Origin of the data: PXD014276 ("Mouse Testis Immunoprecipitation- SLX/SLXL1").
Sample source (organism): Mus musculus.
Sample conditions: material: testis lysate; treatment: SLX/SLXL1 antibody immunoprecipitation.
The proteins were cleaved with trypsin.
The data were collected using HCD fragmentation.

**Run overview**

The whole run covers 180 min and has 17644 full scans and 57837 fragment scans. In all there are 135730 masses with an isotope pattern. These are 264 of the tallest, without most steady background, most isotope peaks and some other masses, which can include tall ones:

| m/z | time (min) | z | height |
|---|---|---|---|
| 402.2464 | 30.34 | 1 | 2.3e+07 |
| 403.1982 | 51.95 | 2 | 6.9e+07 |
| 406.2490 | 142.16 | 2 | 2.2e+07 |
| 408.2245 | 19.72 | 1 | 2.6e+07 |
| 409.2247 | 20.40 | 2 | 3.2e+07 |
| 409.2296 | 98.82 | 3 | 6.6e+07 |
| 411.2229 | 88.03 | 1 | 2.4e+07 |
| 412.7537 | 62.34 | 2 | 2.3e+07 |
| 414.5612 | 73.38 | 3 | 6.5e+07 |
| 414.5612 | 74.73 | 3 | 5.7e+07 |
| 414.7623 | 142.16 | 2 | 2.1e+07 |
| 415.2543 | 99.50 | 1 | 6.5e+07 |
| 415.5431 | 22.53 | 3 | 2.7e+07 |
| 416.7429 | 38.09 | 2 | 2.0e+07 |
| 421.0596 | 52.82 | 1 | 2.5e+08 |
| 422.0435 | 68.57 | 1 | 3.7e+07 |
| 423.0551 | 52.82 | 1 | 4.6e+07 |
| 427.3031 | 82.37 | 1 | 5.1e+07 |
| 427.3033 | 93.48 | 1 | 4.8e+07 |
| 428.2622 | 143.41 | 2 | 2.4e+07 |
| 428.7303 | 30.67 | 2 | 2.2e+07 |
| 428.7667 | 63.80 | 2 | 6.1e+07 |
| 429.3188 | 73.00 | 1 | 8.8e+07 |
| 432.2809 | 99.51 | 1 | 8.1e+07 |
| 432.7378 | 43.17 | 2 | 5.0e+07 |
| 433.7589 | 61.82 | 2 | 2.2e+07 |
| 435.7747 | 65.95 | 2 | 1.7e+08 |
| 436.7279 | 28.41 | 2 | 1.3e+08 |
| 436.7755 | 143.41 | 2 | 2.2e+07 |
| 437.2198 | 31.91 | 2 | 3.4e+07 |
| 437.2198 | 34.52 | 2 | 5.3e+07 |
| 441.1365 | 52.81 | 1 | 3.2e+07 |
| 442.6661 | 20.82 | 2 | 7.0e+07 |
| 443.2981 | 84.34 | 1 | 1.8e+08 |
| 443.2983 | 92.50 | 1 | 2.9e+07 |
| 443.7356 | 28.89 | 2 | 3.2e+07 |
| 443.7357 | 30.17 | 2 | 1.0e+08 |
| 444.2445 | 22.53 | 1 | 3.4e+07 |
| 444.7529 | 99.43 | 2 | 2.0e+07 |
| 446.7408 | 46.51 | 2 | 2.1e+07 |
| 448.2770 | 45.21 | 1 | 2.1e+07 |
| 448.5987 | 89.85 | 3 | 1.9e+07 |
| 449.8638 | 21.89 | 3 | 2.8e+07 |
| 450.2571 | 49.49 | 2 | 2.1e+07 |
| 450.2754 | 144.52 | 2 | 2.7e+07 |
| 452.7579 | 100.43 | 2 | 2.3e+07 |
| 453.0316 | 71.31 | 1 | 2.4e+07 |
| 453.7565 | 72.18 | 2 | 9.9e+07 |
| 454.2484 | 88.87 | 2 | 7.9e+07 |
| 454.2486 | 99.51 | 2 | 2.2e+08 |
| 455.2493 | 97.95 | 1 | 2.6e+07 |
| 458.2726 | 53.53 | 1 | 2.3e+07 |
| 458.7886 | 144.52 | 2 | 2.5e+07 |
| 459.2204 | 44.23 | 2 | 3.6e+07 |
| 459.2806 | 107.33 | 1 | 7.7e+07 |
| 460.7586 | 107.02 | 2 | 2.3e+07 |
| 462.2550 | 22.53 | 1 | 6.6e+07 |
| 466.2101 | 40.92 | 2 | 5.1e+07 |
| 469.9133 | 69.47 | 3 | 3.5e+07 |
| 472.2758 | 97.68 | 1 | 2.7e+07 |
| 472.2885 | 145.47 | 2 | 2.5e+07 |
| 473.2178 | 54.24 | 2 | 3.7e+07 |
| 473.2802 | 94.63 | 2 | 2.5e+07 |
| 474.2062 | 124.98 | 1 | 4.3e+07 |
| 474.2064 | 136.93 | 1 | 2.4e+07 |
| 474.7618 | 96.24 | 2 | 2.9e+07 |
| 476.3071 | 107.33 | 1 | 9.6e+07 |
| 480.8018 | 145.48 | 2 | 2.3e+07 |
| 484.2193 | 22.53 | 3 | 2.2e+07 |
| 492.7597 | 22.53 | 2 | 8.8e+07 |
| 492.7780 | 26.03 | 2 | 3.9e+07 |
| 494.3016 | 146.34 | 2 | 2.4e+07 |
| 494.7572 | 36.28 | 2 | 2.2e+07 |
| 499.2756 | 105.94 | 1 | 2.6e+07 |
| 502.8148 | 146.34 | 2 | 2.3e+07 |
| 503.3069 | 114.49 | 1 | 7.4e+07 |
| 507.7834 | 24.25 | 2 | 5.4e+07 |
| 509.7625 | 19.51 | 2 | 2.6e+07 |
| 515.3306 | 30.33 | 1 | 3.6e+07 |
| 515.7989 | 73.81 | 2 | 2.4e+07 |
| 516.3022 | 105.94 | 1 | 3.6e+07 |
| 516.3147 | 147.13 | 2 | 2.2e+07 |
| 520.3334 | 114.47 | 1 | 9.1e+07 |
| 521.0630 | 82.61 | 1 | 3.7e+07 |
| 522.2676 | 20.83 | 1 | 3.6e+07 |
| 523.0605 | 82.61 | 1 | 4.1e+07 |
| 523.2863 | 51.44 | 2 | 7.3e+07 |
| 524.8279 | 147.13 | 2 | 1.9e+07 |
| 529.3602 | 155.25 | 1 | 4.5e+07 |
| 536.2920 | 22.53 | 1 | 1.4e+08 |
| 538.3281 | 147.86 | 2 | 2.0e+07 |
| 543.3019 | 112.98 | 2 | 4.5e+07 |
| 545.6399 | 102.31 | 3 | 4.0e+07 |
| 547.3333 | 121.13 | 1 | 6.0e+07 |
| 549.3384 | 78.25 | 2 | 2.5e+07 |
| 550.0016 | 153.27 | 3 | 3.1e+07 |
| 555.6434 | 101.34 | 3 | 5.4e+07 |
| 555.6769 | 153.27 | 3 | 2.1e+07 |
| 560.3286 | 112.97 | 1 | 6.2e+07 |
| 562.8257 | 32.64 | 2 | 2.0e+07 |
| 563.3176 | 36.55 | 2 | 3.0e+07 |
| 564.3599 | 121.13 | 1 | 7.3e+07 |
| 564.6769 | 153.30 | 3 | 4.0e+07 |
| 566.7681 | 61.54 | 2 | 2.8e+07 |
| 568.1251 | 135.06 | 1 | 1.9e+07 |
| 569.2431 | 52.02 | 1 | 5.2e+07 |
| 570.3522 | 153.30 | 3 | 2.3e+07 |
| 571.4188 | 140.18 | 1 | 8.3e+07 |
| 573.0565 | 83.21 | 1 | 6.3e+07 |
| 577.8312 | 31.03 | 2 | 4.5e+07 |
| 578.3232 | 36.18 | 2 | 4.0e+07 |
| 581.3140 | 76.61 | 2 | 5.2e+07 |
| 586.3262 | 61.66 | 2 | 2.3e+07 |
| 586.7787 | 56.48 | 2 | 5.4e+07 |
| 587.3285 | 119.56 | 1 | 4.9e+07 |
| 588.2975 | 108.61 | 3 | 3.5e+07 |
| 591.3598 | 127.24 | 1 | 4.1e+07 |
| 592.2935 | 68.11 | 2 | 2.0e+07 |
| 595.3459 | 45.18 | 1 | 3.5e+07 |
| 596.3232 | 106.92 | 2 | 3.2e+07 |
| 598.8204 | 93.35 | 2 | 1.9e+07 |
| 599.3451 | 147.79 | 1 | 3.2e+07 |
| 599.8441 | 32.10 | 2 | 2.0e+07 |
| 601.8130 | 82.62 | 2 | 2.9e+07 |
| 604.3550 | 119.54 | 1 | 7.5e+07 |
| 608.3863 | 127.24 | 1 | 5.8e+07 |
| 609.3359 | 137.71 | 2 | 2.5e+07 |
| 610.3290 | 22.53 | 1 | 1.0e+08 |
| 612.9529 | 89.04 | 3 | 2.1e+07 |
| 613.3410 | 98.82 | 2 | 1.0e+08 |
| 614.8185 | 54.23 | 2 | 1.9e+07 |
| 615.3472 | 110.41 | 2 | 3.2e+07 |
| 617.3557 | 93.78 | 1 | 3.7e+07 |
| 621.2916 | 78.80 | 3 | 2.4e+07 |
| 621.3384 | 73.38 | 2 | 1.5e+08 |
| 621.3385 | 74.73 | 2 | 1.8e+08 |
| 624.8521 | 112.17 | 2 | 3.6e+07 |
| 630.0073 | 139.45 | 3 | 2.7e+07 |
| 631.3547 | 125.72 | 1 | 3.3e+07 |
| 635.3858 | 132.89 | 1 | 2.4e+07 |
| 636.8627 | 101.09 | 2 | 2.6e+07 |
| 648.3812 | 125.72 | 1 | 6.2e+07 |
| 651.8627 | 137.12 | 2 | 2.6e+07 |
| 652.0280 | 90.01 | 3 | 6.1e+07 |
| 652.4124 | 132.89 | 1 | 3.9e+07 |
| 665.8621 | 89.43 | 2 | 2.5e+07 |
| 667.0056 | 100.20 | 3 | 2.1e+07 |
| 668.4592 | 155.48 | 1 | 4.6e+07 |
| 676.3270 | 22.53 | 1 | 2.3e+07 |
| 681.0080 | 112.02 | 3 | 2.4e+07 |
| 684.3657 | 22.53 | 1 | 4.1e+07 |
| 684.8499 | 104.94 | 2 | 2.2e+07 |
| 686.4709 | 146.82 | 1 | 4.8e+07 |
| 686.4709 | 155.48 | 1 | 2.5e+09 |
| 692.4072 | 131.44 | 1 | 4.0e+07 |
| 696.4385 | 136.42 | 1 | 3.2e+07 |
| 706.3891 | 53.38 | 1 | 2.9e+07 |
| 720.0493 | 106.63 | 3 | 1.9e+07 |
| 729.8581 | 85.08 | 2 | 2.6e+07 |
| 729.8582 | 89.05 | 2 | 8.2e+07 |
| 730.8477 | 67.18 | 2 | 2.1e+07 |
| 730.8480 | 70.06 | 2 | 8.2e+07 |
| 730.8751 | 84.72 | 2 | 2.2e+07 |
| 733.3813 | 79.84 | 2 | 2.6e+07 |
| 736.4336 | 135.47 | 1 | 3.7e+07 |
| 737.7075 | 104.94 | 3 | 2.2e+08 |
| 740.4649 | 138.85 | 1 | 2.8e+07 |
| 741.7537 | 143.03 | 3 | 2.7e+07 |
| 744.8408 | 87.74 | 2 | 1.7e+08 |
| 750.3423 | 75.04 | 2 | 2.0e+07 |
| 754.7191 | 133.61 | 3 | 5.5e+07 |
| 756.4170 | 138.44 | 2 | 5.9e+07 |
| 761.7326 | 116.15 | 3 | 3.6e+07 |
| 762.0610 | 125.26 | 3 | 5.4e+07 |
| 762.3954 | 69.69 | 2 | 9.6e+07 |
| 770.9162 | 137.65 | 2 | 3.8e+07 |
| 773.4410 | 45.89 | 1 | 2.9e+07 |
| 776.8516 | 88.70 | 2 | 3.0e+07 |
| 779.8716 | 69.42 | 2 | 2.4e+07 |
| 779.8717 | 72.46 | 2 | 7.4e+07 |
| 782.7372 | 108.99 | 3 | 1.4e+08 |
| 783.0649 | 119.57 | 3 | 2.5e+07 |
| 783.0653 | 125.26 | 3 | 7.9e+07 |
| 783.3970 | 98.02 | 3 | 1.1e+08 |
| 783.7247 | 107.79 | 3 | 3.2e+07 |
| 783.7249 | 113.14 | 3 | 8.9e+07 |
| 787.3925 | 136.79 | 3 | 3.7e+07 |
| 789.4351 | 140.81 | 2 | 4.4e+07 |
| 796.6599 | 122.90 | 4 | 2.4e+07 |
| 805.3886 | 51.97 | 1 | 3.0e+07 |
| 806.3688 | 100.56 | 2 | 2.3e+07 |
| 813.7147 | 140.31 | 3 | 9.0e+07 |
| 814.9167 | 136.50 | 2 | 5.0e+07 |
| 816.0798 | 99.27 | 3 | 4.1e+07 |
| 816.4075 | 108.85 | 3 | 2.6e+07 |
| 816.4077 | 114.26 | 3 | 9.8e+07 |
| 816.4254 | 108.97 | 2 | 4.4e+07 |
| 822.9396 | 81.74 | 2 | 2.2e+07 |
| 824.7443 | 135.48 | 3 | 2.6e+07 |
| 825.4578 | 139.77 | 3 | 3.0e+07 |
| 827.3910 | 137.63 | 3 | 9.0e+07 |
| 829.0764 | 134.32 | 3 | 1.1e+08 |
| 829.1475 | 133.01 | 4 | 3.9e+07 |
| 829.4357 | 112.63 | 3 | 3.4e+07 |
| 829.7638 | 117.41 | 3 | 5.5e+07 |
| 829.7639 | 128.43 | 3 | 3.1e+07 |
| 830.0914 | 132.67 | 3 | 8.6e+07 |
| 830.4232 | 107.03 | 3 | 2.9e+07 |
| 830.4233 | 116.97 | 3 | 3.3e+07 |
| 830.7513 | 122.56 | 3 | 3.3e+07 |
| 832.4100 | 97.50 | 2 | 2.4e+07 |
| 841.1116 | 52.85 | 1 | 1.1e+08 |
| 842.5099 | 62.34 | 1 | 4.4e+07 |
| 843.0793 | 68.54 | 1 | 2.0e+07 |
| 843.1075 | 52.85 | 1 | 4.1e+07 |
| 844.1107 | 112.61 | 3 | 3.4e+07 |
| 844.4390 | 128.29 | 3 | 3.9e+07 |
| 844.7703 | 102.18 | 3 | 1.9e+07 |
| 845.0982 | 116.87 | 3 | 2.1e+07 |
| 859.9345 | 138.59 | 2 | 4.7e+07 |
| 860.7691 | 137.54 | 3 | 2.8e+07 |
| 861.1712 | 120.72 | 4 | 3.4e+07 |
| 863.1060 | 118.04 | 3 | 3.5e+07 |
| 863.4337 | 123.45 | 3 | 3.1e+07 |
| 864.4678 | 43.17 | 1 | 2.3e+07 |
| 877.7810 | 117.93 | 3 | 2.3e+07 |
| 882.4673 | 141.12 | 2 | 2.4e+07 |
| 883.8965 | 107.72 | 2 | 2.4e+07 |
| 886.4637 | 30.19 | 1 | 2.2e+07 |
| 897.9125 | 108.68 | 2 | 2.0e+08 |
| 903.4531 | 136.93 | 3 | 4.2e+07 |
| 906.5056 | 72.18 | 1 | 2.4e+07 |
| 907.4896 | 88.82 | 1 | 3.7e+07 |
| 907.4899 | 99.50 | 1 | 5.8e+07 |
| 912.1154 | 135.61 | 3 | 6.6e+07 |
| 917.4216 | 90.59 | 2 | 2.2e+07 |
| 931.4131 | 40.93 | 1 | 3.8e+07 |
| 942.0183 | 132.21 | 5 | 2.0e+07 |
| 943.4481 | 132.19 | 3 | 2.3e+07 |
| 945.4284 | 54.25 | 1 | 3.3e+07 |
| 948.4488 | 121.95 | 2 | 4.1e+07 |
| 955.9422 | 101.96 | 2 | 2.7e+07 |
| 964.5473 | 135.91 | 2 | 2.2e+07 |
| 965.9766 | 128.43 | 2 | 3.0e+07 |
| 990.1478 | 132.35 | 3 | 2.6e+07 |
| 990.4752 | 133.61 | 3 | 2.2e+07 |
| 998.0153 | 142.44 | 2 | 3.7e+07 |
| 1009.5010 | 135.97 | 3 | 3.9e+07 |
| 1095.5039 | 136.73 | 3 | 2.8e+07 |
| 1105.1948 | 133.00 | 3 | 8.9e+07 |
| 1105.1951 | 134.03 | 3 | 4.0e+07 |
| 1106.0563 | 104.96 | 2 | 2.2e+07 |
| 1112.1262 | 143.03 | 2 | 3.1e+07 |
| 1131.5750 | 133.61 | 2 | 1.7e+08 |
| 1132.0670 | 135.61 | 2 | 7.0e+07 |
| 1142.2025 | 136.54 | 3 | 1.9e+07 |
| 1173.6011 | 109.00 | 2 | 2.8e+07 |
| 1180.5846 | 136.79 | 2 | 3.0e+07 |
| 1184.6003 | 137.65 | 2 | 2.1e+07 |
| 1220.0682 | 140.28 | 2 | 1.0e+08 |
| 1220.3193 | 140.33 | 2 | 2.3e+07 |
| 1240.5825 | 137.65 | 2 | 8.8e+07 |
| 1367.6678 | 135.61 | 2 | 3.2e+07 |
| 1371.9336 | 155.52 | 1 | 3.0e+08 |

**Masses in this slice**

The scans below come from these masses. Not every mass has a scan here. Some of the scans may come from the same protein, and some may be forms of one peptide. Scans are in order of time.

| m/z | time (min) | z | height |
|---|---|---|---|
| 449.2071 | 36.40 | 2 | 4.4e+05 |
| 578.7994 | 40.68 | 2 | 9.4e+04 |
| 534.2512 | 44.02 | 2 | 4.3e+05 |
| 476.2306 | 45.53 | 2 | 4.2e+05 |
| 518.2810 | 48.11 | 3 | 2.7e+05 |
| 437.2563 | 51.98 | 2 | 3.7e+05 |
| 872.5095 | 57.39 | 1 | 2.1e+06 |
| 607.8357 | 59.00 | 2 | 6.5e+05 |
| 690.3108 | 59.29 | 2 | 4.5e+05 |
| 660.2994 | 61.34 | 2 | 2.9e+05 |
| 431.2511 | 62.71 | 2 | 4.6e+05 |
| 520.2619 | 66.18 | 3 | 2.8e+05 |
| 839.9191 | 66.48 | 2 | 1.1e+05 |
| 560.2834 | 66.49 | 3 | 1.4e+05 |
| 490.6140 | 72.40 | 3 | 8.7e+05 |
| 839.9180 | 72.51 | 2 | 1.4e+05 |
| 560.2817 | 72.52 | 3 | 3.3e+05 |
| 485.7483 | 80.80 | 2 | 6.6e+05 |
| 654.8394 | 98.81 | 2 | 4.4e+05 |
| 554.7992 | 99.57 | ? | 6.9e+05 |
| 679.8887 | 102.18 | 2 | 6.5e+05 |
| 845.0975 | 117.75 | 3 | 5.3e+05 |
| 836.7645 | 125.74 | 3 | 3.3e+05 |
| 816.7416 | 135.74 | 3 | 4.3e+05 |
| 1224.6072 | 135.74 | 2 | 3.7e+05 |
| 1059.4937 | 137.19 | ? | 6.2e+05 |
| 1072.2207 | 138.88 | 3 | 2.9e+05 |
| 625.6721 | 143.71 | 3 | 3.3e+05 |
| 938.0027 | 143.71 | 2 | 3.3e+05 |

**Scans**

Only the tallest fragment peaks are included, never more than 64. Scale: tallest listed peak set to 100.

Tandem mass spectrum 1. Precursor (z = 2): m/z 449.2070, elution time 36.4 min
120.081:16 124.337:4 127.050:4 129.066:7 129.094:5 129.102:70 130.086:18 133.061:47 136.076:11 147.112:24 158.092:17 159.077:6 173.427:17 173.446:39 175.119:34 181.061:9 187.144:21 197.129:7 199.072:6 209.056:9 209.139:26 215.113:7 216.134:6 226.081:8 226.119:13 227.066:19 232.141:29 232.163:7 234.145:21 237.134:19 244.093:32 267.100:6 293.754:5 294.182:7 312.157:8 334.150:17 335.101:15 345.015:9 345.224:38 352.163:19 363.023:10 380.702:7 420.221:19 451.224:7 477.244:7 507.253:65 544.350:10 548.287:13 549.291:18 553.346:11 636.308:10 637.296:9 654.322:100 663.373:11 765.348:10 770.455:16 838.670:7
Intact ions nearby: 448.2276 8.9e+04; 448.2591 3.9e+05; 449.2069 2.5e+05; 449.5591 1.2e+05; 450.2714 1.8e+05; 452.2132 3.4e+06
Marked peaks: 175.119 (y1 +R), 420.221 (y4 +SSA), 507.253 (y5 +S), 654.322 (y6 +F), 244.093 (b2 +DQ), 158.092 (y1-NH3), 636.308 (y6-H2O), 637.296 (y6-NH3), 765.348 (y7-NH3), 226.081 (b2-H2O), 227.066 (b2-NH3), 120.081 (Imm-F)
Peptide candidates:
1. DQFSSSAR	95%

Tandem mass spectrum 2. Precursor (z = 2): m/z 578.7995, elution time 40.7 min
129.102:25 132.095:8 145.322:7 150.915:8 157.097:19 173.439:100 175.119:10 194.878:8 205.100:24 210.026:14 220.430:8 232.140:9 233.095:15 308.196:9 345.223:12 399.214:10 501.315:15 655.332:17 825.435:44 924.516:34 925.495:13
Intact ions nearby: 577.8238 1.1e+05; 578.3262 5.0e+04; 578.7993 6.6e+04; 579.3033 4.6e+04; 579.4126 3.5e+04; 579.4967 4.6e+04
Marked peaks: 175.119 (y1 +R), 399.214 (y3 +SH), 655.332 (y5 +QQ), 825.435 (y7 +GL), 924.516 (y8 +V), 233.095 (b2 +TM), 205.100 (a2)
Peptide candidates:
1. TMVGLQQSHR	99%

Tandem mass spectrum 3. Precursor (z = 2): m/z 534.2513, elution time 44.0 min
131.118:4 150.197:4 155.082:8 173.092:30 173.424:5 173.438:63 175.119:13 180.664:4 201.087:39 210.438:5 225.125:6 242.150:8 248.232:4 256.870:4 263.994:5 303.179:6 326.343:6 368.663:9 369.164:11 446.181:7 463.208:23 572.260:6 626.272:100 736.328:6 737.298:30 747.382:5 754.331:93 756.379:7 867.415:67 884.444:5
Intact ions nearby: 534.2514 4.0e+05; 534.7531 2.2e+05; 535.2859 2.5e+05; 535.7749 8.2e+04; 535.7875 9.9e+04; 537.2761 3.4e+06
Marked peaks: 175.119 (y1 +R), 303.179 (y2 +Q), 463.208 (y3 +C(+57.02)), 626.272 (y4 +Y), 754.331 (y5 +Q), 867.415 (y6 +I), 201.087 (b2 +AE), 446.181 (y3-NH3), 737.298 (y5-NH3), 173.092 (a2), 242.150 (int IQ)
Peptide candidates:
1. AEIQYC(+57.02)QR	99%

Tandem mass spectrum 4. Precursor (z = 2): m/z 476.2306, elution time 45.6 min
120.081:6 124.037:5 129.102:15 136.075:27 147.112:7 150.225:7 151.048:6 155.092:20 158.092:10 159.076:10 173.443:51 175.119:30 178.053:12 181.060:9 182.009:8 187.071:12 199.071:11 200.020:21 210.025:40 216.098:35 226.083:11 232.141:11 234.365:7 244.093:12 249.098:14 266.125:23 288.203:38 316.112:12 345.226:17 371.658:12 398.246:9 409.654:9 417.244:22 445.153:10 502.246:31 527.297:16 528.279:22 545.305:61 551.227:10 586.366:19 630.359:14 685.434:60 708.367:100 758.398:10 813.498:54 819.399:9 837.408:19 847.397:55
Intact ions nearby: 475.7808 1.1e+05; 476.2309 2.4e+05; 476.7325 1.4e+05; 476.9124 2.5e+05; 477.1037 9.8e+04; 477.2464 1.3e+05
Marked peaks: 175.119 (y1 +R), 288.203 (y2 +L), 417.244 (y3 +E), 545.305 (y4 +Q), 708.367 (y5 +Y), 837.408 (y6 +E), 244.093 (b2 +NE), 158.092 (y1-NH3), 527.297 (y4-H2O), 528.279 (y4-NH3), 819.399 (y6-H2O), 226.083 (b2-H2O), 216.098 (a2), 136.075 (Imm-Y)
Peptide candidates:
1. NEYQELR	99%

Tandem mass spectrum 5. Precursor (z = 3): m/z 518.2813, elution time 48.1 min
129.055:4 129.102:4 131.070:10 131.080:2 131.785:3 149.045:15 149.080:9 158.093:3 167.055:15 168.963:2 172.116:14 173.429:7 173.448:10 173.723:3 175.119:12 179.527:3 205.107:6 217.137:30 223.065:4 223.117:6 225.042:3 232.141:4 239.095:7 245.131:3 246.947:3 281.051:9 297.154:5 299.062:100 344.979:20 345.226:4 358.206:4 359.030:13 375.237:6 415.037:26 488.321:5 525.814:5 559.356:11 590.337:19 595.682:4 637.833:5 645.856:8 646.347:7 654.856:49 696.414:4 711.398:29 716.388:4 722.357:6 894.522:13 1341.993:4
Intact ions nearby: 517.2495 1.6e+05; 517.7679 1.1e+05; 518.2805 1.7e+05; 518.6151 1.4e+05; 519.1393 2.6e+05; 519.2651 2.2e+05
Marked peaks: 175.119 (y1 +R), 375.237 (y3 +TV), 488.321 (y4 +I), 559.356 (y5 +A), 696.414 (y6 +H), 894.522 (y8 +PT), 525.814 (y9^2 +R), 590.337 (y10^2 +E), 654.856 (y11^2 +E), 711.398 (y12^2 +I), 245.131 (b2 +MI), 158.093 (y1-NH3), 358.206 (y3-NH3), 645.856 (y11-H2O^2), 646.347 (y11-NH3^2), 217.137 (a2)
Peptide candidates:
1. MIEERPTHAITVR	99%

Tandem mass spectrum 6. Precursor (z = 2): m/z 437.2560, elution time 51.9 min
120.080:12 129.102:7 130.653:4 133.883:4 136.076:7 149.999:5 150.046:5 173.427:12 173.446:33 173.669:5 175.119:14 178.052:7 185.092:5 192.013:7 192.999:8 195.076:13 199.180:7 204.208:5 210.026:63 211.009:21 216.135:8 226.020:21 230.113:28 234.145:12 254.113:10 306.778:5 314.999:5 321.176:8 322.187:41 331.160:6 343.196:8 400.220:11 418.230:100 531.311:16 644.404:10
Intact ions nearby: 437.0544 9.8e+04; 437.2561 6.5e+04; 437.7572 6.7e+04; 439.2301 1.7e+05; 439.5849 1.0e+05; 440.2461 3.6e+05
Marked peaks: 234.145 (y2 +SK), 321.176 (y3 +S), 418.230 (y4 +P), 531.311 (y5 +I), 644.404 (y6 +L), 230.113 (b2 +TQ), 343.196 (b3 +L), 129.102 (y1-H2O), 216.135 (y2-H2O), 400.220 (y4-H2O)
Peptide candidates:
1. TQLIPSSK	99%

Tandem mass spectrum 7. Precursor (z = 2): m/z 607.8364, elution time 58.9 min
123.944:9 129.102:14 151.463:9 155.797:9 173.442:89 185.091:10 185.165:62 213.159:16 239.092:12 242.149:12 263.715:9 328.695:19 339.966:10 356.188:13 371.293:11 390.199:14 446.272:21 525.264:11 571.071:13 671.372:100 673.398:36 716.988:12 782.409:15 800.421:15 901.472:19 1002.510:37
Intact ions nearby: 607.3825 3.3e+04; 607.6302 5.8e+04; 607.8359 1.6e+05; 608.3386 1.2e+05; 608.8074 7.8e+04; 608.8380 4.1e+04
Marked peaks: 390.199 (y3 +NEK), 671.372 (y6 +PAI), 800.421 (y7 +E), 901.472 (y8 +T), 1002.510 (y9 +T), 213.159 (b2 +LV), 129.102 (y1-H2O), 782.409 (y7-H2O), 185.165 (a2), 525.264 (int PAINE)
Peptide candidates:
1. LVTTEPAINEK	99%

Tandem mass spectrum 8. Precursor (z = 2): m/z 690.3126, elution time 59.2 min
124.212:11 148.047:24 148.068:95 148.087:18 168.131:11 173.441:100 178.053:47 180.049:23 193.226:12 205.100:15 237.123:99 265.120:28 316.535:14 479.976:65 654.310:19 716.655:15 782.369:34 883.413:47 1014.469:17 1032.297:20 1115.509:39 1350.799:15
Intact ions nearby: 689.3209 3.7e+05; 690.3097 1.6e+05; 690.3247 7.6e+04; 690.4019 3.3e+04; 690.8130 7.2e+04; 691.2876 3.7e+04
Marked peaks: 654.310 (y5), 782.369 (y7 +GA), 883.413 (y8 +T), 1014.469 (y9 +M), 1115.509 (y10 +T), 265.120 (b2 +TY), 237.123 (a2)
Peptide candidates:
1. TYTMTGATENYK	90%

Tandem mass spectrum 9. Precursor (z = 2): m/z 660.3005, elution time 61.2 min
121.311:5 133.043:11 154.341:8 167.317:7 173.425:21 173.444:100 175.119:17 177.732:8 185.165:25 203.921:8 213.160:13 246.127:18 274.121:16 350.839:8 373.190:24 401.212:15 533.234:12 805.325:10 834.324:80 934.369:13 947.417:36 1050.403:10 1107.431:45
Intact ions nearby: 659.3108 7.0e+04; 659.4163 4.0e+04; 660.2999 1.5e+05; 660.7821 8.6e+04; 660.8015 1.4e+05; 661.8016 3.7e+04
Marked peaks: 175.119 (y1 +R), 533.234 (y4 +DQD), 834.324 (y7 +GED), 947.417 (y8 +L), 1107.431 (y9 +C(+57.02)), 213.160 (b2 +IV), 373.190 (b3 +C(+57.02)), 185.165 (a2), 246.127 (int C(+57.02)L-CO), 274.121 (int C(+57.02)L), 133.043 (Imm-C(cam))
Peptide candidates:
1. IVC(+57.02)LGEDDQDR	99%

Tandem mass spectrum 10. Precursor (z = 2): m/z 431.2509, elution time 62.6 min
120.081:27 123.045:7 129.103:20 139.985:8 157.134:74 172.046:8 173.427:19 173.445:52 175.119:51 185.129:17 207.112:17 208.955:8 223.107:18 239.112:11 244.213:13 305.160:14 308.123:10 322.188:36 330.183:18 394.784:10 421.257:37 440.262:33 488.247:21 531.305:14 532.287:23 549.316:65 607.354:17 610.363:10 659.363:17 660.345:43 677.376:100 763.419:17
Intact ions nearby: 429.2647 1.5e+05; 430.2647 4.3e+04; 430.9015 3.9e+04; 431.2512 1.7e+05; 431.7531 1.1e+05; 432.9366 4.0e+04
Marked peaks: 175.119 (y1 +R), 322.188 (y2 +F), 421.257 (y3 +V), 549.316 (y4 +Q), 677.376 (y5 +Q), 185.129 (b2 +AL), 305.160 (y2-NH3), 531.305 (y4-H2O), 532.287 (y4-NH3), 660.345 (y5-NH3), 157.134 (a2), 120.081 (Imm-F)
Peptide candidates:
1. ALQQVFR	99%

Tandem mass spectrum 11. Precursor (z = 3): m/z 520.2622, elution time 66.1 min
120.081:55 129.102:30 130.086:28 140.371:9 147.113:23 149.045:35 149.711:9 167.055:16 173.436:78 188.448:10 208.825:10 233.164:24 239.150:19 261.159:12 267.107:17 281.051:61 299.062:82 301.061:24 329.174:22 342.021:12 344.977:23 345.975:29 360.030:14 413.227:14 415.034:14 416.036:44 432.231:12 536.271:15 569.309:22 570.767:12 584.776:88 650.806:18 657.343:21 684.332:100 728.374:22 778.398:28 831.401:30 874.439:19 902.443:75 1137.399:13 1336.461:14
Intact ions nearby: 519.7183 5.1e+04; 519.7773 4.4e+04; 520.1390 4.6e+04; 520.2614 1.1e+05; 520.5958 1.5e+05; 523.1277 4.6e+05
Marked peaks: 147.113 (y1 +K), 657.343 (y5), 329.174 (y5^2), 728.374 (y6 +A), 569.309 (b5), 684.332 (b6 +D), 831.401 (b7 +F), 902.443 (b8 +A), 584.776 (b10^2 +HE), 129.102 (y1-H2O), 130.086 (y1-NH3), 239.150 (b2-NH3), 120.081 (b2-NH3^2), 874.439 (a8)
Peptide candidates:
1. VRPTDDFAHEMIK	99%

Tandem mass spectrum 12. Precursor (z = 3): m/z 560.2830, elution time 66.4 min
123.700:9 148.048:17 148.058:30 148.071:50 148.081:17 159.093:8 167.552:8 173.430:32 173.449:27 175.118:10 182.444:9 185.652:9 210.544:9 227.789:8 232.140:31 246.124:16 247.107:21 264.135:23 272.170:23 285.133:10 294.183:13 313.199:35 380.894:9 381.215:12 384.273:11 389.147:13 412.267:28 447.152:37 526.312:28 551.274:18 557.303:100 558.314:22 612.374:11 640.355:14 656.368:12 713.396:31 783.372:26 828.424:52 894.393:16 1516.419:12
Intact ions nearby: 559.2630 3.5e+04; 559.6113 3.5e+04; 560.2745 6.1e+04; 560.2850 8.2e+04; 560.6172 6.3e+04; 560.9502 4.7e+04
Marked peaks: 294.183 (y2 +FK), 381.215 (y3 +S), 783.372 (y6 +TDW), 313.199 (b3 +RGV), 412.267 (b4 +V), 526.312 (b5 +N), 640.355 (b6 +N), 384.273 (a4), 389.147 (int DWS), 159.093 (Imm-W)
Peptide candidates:
1. RGVVNNQQTDWSFK	95%

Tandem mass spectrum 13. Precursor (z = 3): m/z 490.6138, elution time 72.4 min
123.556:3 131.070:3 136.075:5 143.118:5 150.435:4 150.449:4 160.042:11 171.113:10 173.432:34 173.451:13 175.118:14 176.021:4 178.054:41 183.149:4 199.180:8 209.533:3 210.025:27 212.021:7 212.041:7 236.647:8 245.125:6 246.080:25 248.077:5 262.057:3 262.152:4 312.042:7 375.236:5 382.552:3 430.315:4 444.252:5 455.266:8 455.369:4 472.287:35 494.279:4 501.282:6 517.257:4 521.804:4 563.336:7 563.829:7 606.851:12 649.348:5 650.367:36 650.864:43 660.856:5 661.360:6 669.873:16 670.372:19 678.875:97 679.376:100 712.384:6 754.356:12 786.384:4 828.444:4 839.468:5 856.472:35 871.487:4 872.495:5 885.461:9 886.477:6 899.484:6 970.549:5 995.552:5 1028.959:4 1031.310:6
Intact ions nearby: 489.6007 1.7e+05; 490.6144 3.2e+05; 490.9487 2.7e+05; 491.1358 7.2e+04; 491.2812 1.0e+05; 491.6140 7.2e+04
Marked peaks: 175.118 (y1 +R), 262.152 (y2 +S), 375.236 (y3 +I), 472.287 (y4 +P), 236.647 (y4^2), 856.472 (y8), 563.336 (y10^2 +IR), 606.851 (y11^2 +S), 650.367 (y12^2 +S), 678.875 (y13^2 +G), 171.113 (b2 +LG), 899.484 (b9), 245.125 (y2-NH3), 455.266 (y4-NH3), 995.552 (y9-NH3), 669.873 (y13-H2O^2), 670.372 (y13-NH3^2), 143.118 (a2), 871.487 (a9), 650.864 (y12^2 13C), 679.376 (y13^2 13C)
Peptide candidates:
1. LGSSIRPGMVPISR	99%

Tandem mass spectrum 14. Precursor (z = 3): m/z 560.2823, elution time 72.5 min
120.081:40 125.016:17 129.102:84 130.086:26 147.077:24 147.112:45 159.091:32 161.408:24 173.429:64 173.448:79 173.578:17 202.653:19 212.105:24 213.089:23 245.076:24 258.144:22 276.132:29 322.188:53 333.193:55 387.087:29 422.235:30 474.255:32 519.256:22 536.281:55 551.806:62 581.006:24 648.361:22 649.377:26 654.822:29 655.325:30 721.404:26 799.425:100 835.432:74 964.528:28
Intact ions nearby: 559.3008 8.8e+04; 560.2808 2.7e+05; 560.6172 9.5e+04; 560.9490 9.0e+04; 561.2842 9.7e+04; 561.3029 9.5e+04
Marked peaks: 147.112 (y1 +K), 422.235 (y3 +FQ), 536.281 (y4 +N), 649.377 (y5 +L), 835.432 (y7 +DA), 654.822 (y11^2), 129.102 (y1-H2O), 130.086 (y1-NH3), 258.144 (y2-NH3), 519.256 (y4-NH3), 120.081 (Imm-F), 655.325 (y11^2 13C)
Peptide candidates:
1. QEIDETKDALNFQK	90%

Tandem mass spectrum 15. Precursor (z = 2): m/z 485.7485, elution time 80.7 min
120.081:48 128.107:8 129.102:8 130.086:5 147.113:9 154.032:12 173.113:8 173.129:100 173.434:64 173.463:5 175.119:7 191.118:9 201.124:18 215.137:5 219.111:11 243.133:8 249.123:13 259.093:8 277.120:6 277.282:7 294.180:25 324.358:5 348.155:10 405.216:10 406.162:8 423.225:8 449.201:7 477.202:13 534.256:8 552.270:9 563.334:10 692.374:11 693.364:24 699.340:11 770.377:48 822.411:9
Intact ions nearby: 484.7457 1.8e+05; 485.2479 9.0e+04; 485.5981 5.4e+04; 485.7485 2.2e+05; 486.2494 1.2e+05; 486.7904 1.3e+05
Marked peaks: 147.113 (y1 +K), 294.180 (y2 +F), 423.225 (y3 +E), 552.270 (y4 +E), 699.340 (y5 +F), 770.377 (y6 +A), 201.124 (b2 +TV), 129.102 (y1-H2O), 130.086 (y1-NH3), 405.216 (y3-H2O), 534.256 (y4-H2O), 173.129 (a2), 191.118 (int AF-CO), 219.111 (int AF), 249.123 (int FE-CO), 259.093 (int EE), 277.120 (int FE), 348.155 (int AFE), 406.162 (int FEE), 477.202 (int AFEE), 120.081 (Imm-F)
Peptide candidates:
1. TVAFEEFK	99%

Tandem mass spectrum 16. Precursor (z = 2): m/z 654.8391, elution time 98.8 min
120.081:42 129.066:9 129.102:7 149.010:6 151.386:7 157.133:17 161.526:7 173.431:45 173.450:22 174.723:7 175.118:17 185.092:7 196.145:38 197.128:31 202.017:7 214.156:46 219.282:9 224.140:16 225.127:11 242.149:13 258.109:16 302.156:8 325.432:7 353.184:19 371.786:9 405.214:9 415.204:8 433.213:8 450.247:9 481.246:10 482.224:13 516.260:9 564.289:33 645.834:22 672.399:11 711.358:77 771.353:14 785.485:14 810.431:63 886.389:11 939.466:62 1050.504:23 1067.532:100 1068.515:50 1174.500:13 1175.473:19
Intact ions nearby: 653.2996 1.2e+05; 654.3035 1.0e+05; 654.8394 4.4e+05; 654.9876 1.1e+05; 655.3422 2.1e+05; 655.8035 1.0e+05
Marked peaks: 175.118 (y1 +R), 450.247 (y3 +QF), 564.289 (y4 +N), 711.358 (y5 +F), 810.431 (y6 +V), 939.466 (y7 +E), 1067.532 (y8 +Q), 242.149 (b2 +QI), 433.213 (y3-NH3), 1050.504 (y8-NH3), 224.140 (b2-H2O), 225.127 (b2-NH3), 353.184 (b3-NH3), 481.246 (b4-H2O), 482.224 (b4-NH3), 214.156 (a2), 645.834 (prec-H2O^2), 258.109 (int QE), 120.081 (Imm-F)
Peptide candidates:
1. QIQEVFNQFR	99%

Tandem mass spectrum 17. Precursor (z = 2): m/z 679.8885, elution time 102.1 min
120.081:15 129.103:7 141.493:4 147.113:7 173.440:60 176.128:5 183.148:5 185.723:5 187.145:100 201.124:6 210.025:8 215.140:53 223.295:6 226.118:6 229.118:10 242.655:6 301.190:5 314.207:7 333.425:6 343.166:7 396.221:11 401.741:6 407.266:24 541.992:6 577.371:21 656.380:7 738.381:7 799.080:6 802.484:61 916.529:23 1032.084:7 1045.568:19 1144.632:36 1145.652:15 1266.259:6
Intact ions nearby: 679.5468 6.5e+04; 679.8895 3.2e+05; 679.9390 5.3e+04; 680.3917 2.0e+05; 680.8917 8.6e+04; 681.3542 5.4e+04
Marked peaks: 147.113 (y1 +K), 407.266 (y3 +FI), 577.371 (y5 +GI), 802.484 (y7 +PQ), 401.741 (y7^2), 916.529 (y8 +N), 1045.568 (y9 +E), 1144.632 (y10 +V), 215.140 (b2 +TI), 314.207 (b3 +V), 129.103 (y1-H2O), 187.145 (a2), 201.124 (int VE-CO), 226.118 (int PQ), 229.118 (int VE), 396.221 (int PQGI), 656.380 (int PQGIFI), 120.081 (Imm-F)
Peptide candidates:
1. TIVENPQGIFIK	99%

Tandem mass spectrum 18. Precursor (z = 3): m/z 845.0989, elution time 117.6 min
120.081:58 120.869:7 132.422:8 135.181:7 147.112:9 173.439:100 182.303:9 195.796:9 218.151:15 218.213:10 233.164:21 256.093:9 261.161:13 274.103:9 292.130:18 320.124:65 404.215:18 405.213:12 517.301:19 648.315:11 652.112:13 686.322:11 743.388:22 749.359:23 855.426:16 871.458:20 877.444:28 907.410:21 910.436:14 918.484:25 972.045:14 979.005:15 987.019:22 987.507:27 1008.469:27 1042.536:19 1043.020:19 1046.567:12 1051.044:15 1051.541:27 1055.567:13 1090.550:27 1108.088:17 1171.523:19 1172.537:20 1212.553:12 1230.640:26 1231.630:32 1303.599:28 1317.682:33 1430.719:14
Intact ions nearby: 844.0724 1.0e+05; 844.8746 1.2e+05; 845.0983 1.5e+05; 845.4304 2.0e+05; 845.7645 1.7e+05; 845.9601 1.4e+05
Marked peaks: -
Peptide candidates: no confident match

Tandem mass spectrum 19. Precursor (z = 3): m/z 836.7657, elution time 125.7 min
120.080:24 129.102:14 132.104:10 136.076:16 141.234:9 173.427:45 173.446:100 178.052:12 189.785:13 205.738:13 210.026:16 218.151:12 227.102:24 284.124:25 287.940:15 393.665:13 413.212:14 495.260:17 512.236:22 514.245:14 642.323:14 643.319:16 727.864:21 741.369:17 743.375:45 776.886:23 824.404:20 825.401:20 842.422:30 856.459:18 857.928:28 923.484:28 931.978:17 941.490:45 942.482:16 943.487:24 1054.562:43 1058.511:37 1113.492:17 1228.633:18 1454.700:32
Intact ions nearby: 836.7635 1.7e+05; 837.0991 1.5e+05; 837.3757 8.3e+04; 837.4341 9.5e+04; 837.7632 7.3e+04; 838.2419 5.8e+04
Marked peaks: 218.151 (y2 +AK), 495.260 (y4 +YN), 642.323 (y5 +F), 743.375 (y6 +T), 856.459 (y7 +I), 943.487 (y8 +S), 1058.511 (y9 +D), 1228.633 (y11 +GL), 1454.700 (y13 +PE), 727.864 (y13^2), 741.369 (b6), 842.422 (b7 +T), 941.490 (b8 +V), 1054.562 (b9 +L), 129.102 (y1-H2O), 824.404 (b7-H2O), 825.401 (b7-NH3), 923.484 (b8-H2O), 227.102 (int PE), 284.124 (int PEG), 512.236 (int PEGLD), 120.080 (Imm-F), 136.076 (Imm-Y)
Peptide candidates:
1. FSHLQQTVLPEGLDSITFYNAK	99%

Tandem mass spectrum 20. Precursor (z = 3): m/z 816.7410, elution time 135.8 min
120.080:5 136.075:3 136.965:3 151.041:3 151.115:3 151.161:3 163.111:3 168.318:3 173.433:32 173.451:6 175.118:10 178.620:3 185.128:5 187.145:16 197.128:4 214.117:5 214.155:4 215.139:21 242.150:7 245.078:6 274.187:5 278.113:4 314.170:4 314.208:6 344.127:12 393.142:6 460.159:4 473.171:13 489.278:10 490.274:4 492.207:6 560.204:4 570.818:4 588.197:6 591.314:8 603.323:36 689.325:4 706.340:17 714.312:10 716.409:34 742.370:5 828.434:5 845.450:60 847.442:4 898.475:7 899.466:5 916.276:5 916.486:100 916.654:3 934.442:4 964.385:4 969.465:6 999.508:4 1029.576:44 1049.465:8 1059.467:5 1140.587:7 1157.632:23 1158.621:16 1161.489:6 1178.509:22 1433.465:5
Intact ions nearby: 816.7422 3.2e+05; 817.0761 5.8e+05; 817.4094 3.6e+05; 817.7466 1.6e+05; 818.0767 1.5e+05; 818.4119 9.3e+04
Marked peaks: 175.118 (y1 +R), 274.187 (y2 +V), 489.278 (y4 +SQ), 603.323 (y5 +N), 716.409 (y6 +I), 845.450 (y7 +E), 916.486 (y8 +A), 1029.576 (y9 +I), 1157.632 (y10 +Q), 215.139 (b2 +TL), 314.208 (b3 +V), 591.314 (b5 +NY), 706.340 (b6 +D), 934.442 (b8 +PM), 1049.465 (b9 +D), 1178.509 (b10 +E), 898.475 (y8-H2O), 899.466 (y8-NH3), 197.128 (b2-H2O), 1161.489 (b10-NH3), 187.145 (a2), 185.128 (int IA), 214.117 (int VN), 214.155 (int IQ-CO), 242.150 (int IQ), 245.078 (int DE), 278.113 (int NY), 314.170 (int IAE), 344.127 (int DPM), 393.142 (int NYD), 473.171 (int PMDE), 492.207 (int VNYD), 714.312 (int PMDEIQ), 136.075 (Imm-Y)
Peptide candidates:
1. TLVNYDPMDEIQIAEINSQVR	99%

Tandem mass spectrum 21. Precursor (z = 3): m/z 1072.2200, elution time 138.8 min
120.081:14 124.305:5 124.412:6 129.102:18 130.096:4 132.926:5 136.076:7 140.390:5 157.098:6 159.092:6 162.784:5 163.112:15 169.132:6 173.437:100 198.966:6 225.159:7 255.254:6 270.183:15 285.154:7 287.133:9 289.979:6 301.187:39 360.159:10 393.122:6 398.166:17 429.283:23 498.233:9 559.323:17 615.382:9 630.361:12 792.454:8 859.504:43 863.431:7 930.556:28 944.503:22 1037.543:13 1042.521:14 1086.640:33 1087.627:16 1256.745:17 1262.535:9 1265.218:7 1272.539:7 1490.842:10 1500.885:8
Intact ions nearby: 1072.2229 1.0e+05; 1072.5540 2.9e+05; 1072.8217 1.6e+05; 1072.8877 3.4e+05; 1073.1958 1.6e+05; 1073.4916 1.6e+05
Marked peaks: 301.187 (y3 +PGK), 429.283 (y4 +K), 615.382 (y6 +SV), 859.504 (y8 +PF), 930.556 (y9 +A), 1086.640 (y11 +GV), 1256.745 (y13 +GL), 1490.842 (y15 +SF), 944.503 (y19^2), 1037.543 (y21^2 +GE), 157.098 (b2 +VG), 270.183 (b3 +L), 1042.521 (b10), 498.233 (b5-H2O), 129.102 (a2), 360.159 (int LMD), 398.166 (int PDGQ), 559.323 (int PFSVK), 120.081 (Imm-F)
Peptide candidates:
1. VGLMDIEGNLVGEPDGQSFGLGVAPFSVKPGK	90%

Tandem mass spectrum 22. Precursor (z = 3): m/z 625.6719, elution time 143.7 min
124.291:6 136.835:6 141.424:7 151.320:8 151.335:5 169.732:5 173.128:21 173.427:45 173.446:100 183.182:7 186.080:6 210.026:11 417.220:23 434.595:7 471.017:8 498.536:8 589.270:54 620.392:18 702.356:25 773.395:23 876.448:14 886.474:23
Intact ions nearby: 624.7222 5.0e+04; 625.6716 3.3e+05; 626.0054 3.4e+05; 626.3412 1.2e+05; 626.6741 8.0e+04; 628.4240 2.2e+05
Marked peaks: 417.220 (y3 +QNR), 589.270 (y5 +GD), 702.356 (y6 +L), 773.395 (y7 +A), 886.474 (y8 +I), 876.448 (b8), 173.128 (a2)
Peptide candidates:
1. SLSFLEQAIIALGDQNR	90%

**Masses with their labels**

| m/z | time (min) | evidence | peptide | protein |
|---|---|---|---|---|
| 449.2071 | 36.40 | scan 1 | DQFSSSAR | Kif9 |
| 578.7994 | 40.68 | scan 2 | TMVGLQQSHR | Kif9 |
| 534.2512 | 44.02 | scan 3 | AEIQYC(+57.02)QR | Kif9 |
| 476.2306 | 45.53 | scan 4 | NEYQELR | Kif9 |
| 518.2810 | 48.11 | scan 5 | MIEERPTHAITVR | Kif9 |
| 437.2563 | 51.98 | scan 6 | TQLIPSSK | Kif9 |
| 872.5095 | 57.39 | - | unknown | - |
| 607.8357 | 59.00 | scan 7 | LVTTEPAINEK | Kif9 |
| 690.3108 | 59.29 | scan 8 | TYTMTGATENYK | Kif9 |
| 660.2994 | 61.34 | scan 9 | IVC(+57.02)LGEDDQDR | Kif9 |
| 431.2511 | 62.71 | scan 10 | ALQQVFR | Kif9 |
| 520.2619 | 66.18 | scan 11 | VRPTDDFAHEMIK | Kif9 |
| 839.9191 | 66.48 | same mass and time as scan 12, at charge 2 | RGVVNNQQTDWSFK | Kif9 |
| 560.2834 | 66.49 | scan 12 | RGVVNNQQTDWSFK | Kif9 |
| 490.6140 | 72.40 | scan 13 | LGSSIRPGMVPISR | Kif9 |
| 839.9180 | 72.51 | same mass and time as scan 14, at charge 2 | QEIDETKDALNFQK | Kif9 |
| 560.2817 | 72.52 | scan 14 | QEIDETKDALNFQK | Kif9 |
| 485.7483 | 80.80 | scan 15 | TVAFEEFK | Kif9 |
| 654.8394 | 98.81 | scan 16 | QIQEVFNQFR | Kif9 |
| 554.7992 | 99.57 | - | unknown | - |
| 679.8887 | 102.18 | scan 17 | TIVENPQGIFIK | Kif9 |
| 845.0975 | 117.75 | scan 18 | unknown | - |
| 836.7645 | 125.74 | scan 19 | FSHLQQTVLPEGLDSITFYNAK | Kif9 |
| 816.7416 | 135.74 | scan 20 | TLVNYDPMDEIQIAEINSQVR | Kif9 |
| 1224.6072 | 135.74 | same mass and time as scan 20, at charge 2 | TLVNYDPMDEIQIAEINSQVR | Kif9 |
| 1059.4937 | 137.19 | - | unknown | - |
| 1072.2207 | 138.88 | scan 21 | VGLMDIEGNLVGEPDGQSFGLGVAPFSVKPGK | Kif9 |
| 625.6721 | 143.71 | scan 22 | SLSFLEQAIIALGDQNR | Kif9 |
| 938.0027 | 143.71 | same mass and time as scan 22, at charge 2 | SLSFLEQAIIALGDQNR | Kif9 |

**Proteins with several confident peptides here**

- Scans 1, 2, 3, 4, 5, 6, 7, 8, 9, 10, 11, 12, 13, 14, 15, 16, 17, 19, 20, 21 and 22: 21 peptides of Kinesin-like protein KIF9 (Kif9, Q9WV04). These scans cover residues 13-25, 43-56, 100-111, 119-138, 167-178, 271-287, 339-349, 380-400, 417-426, 461-492, 502-509, 530-537, 578-585, 622-635, 672-678, 682-689, 722-768 and 780-789 of its 790 residues.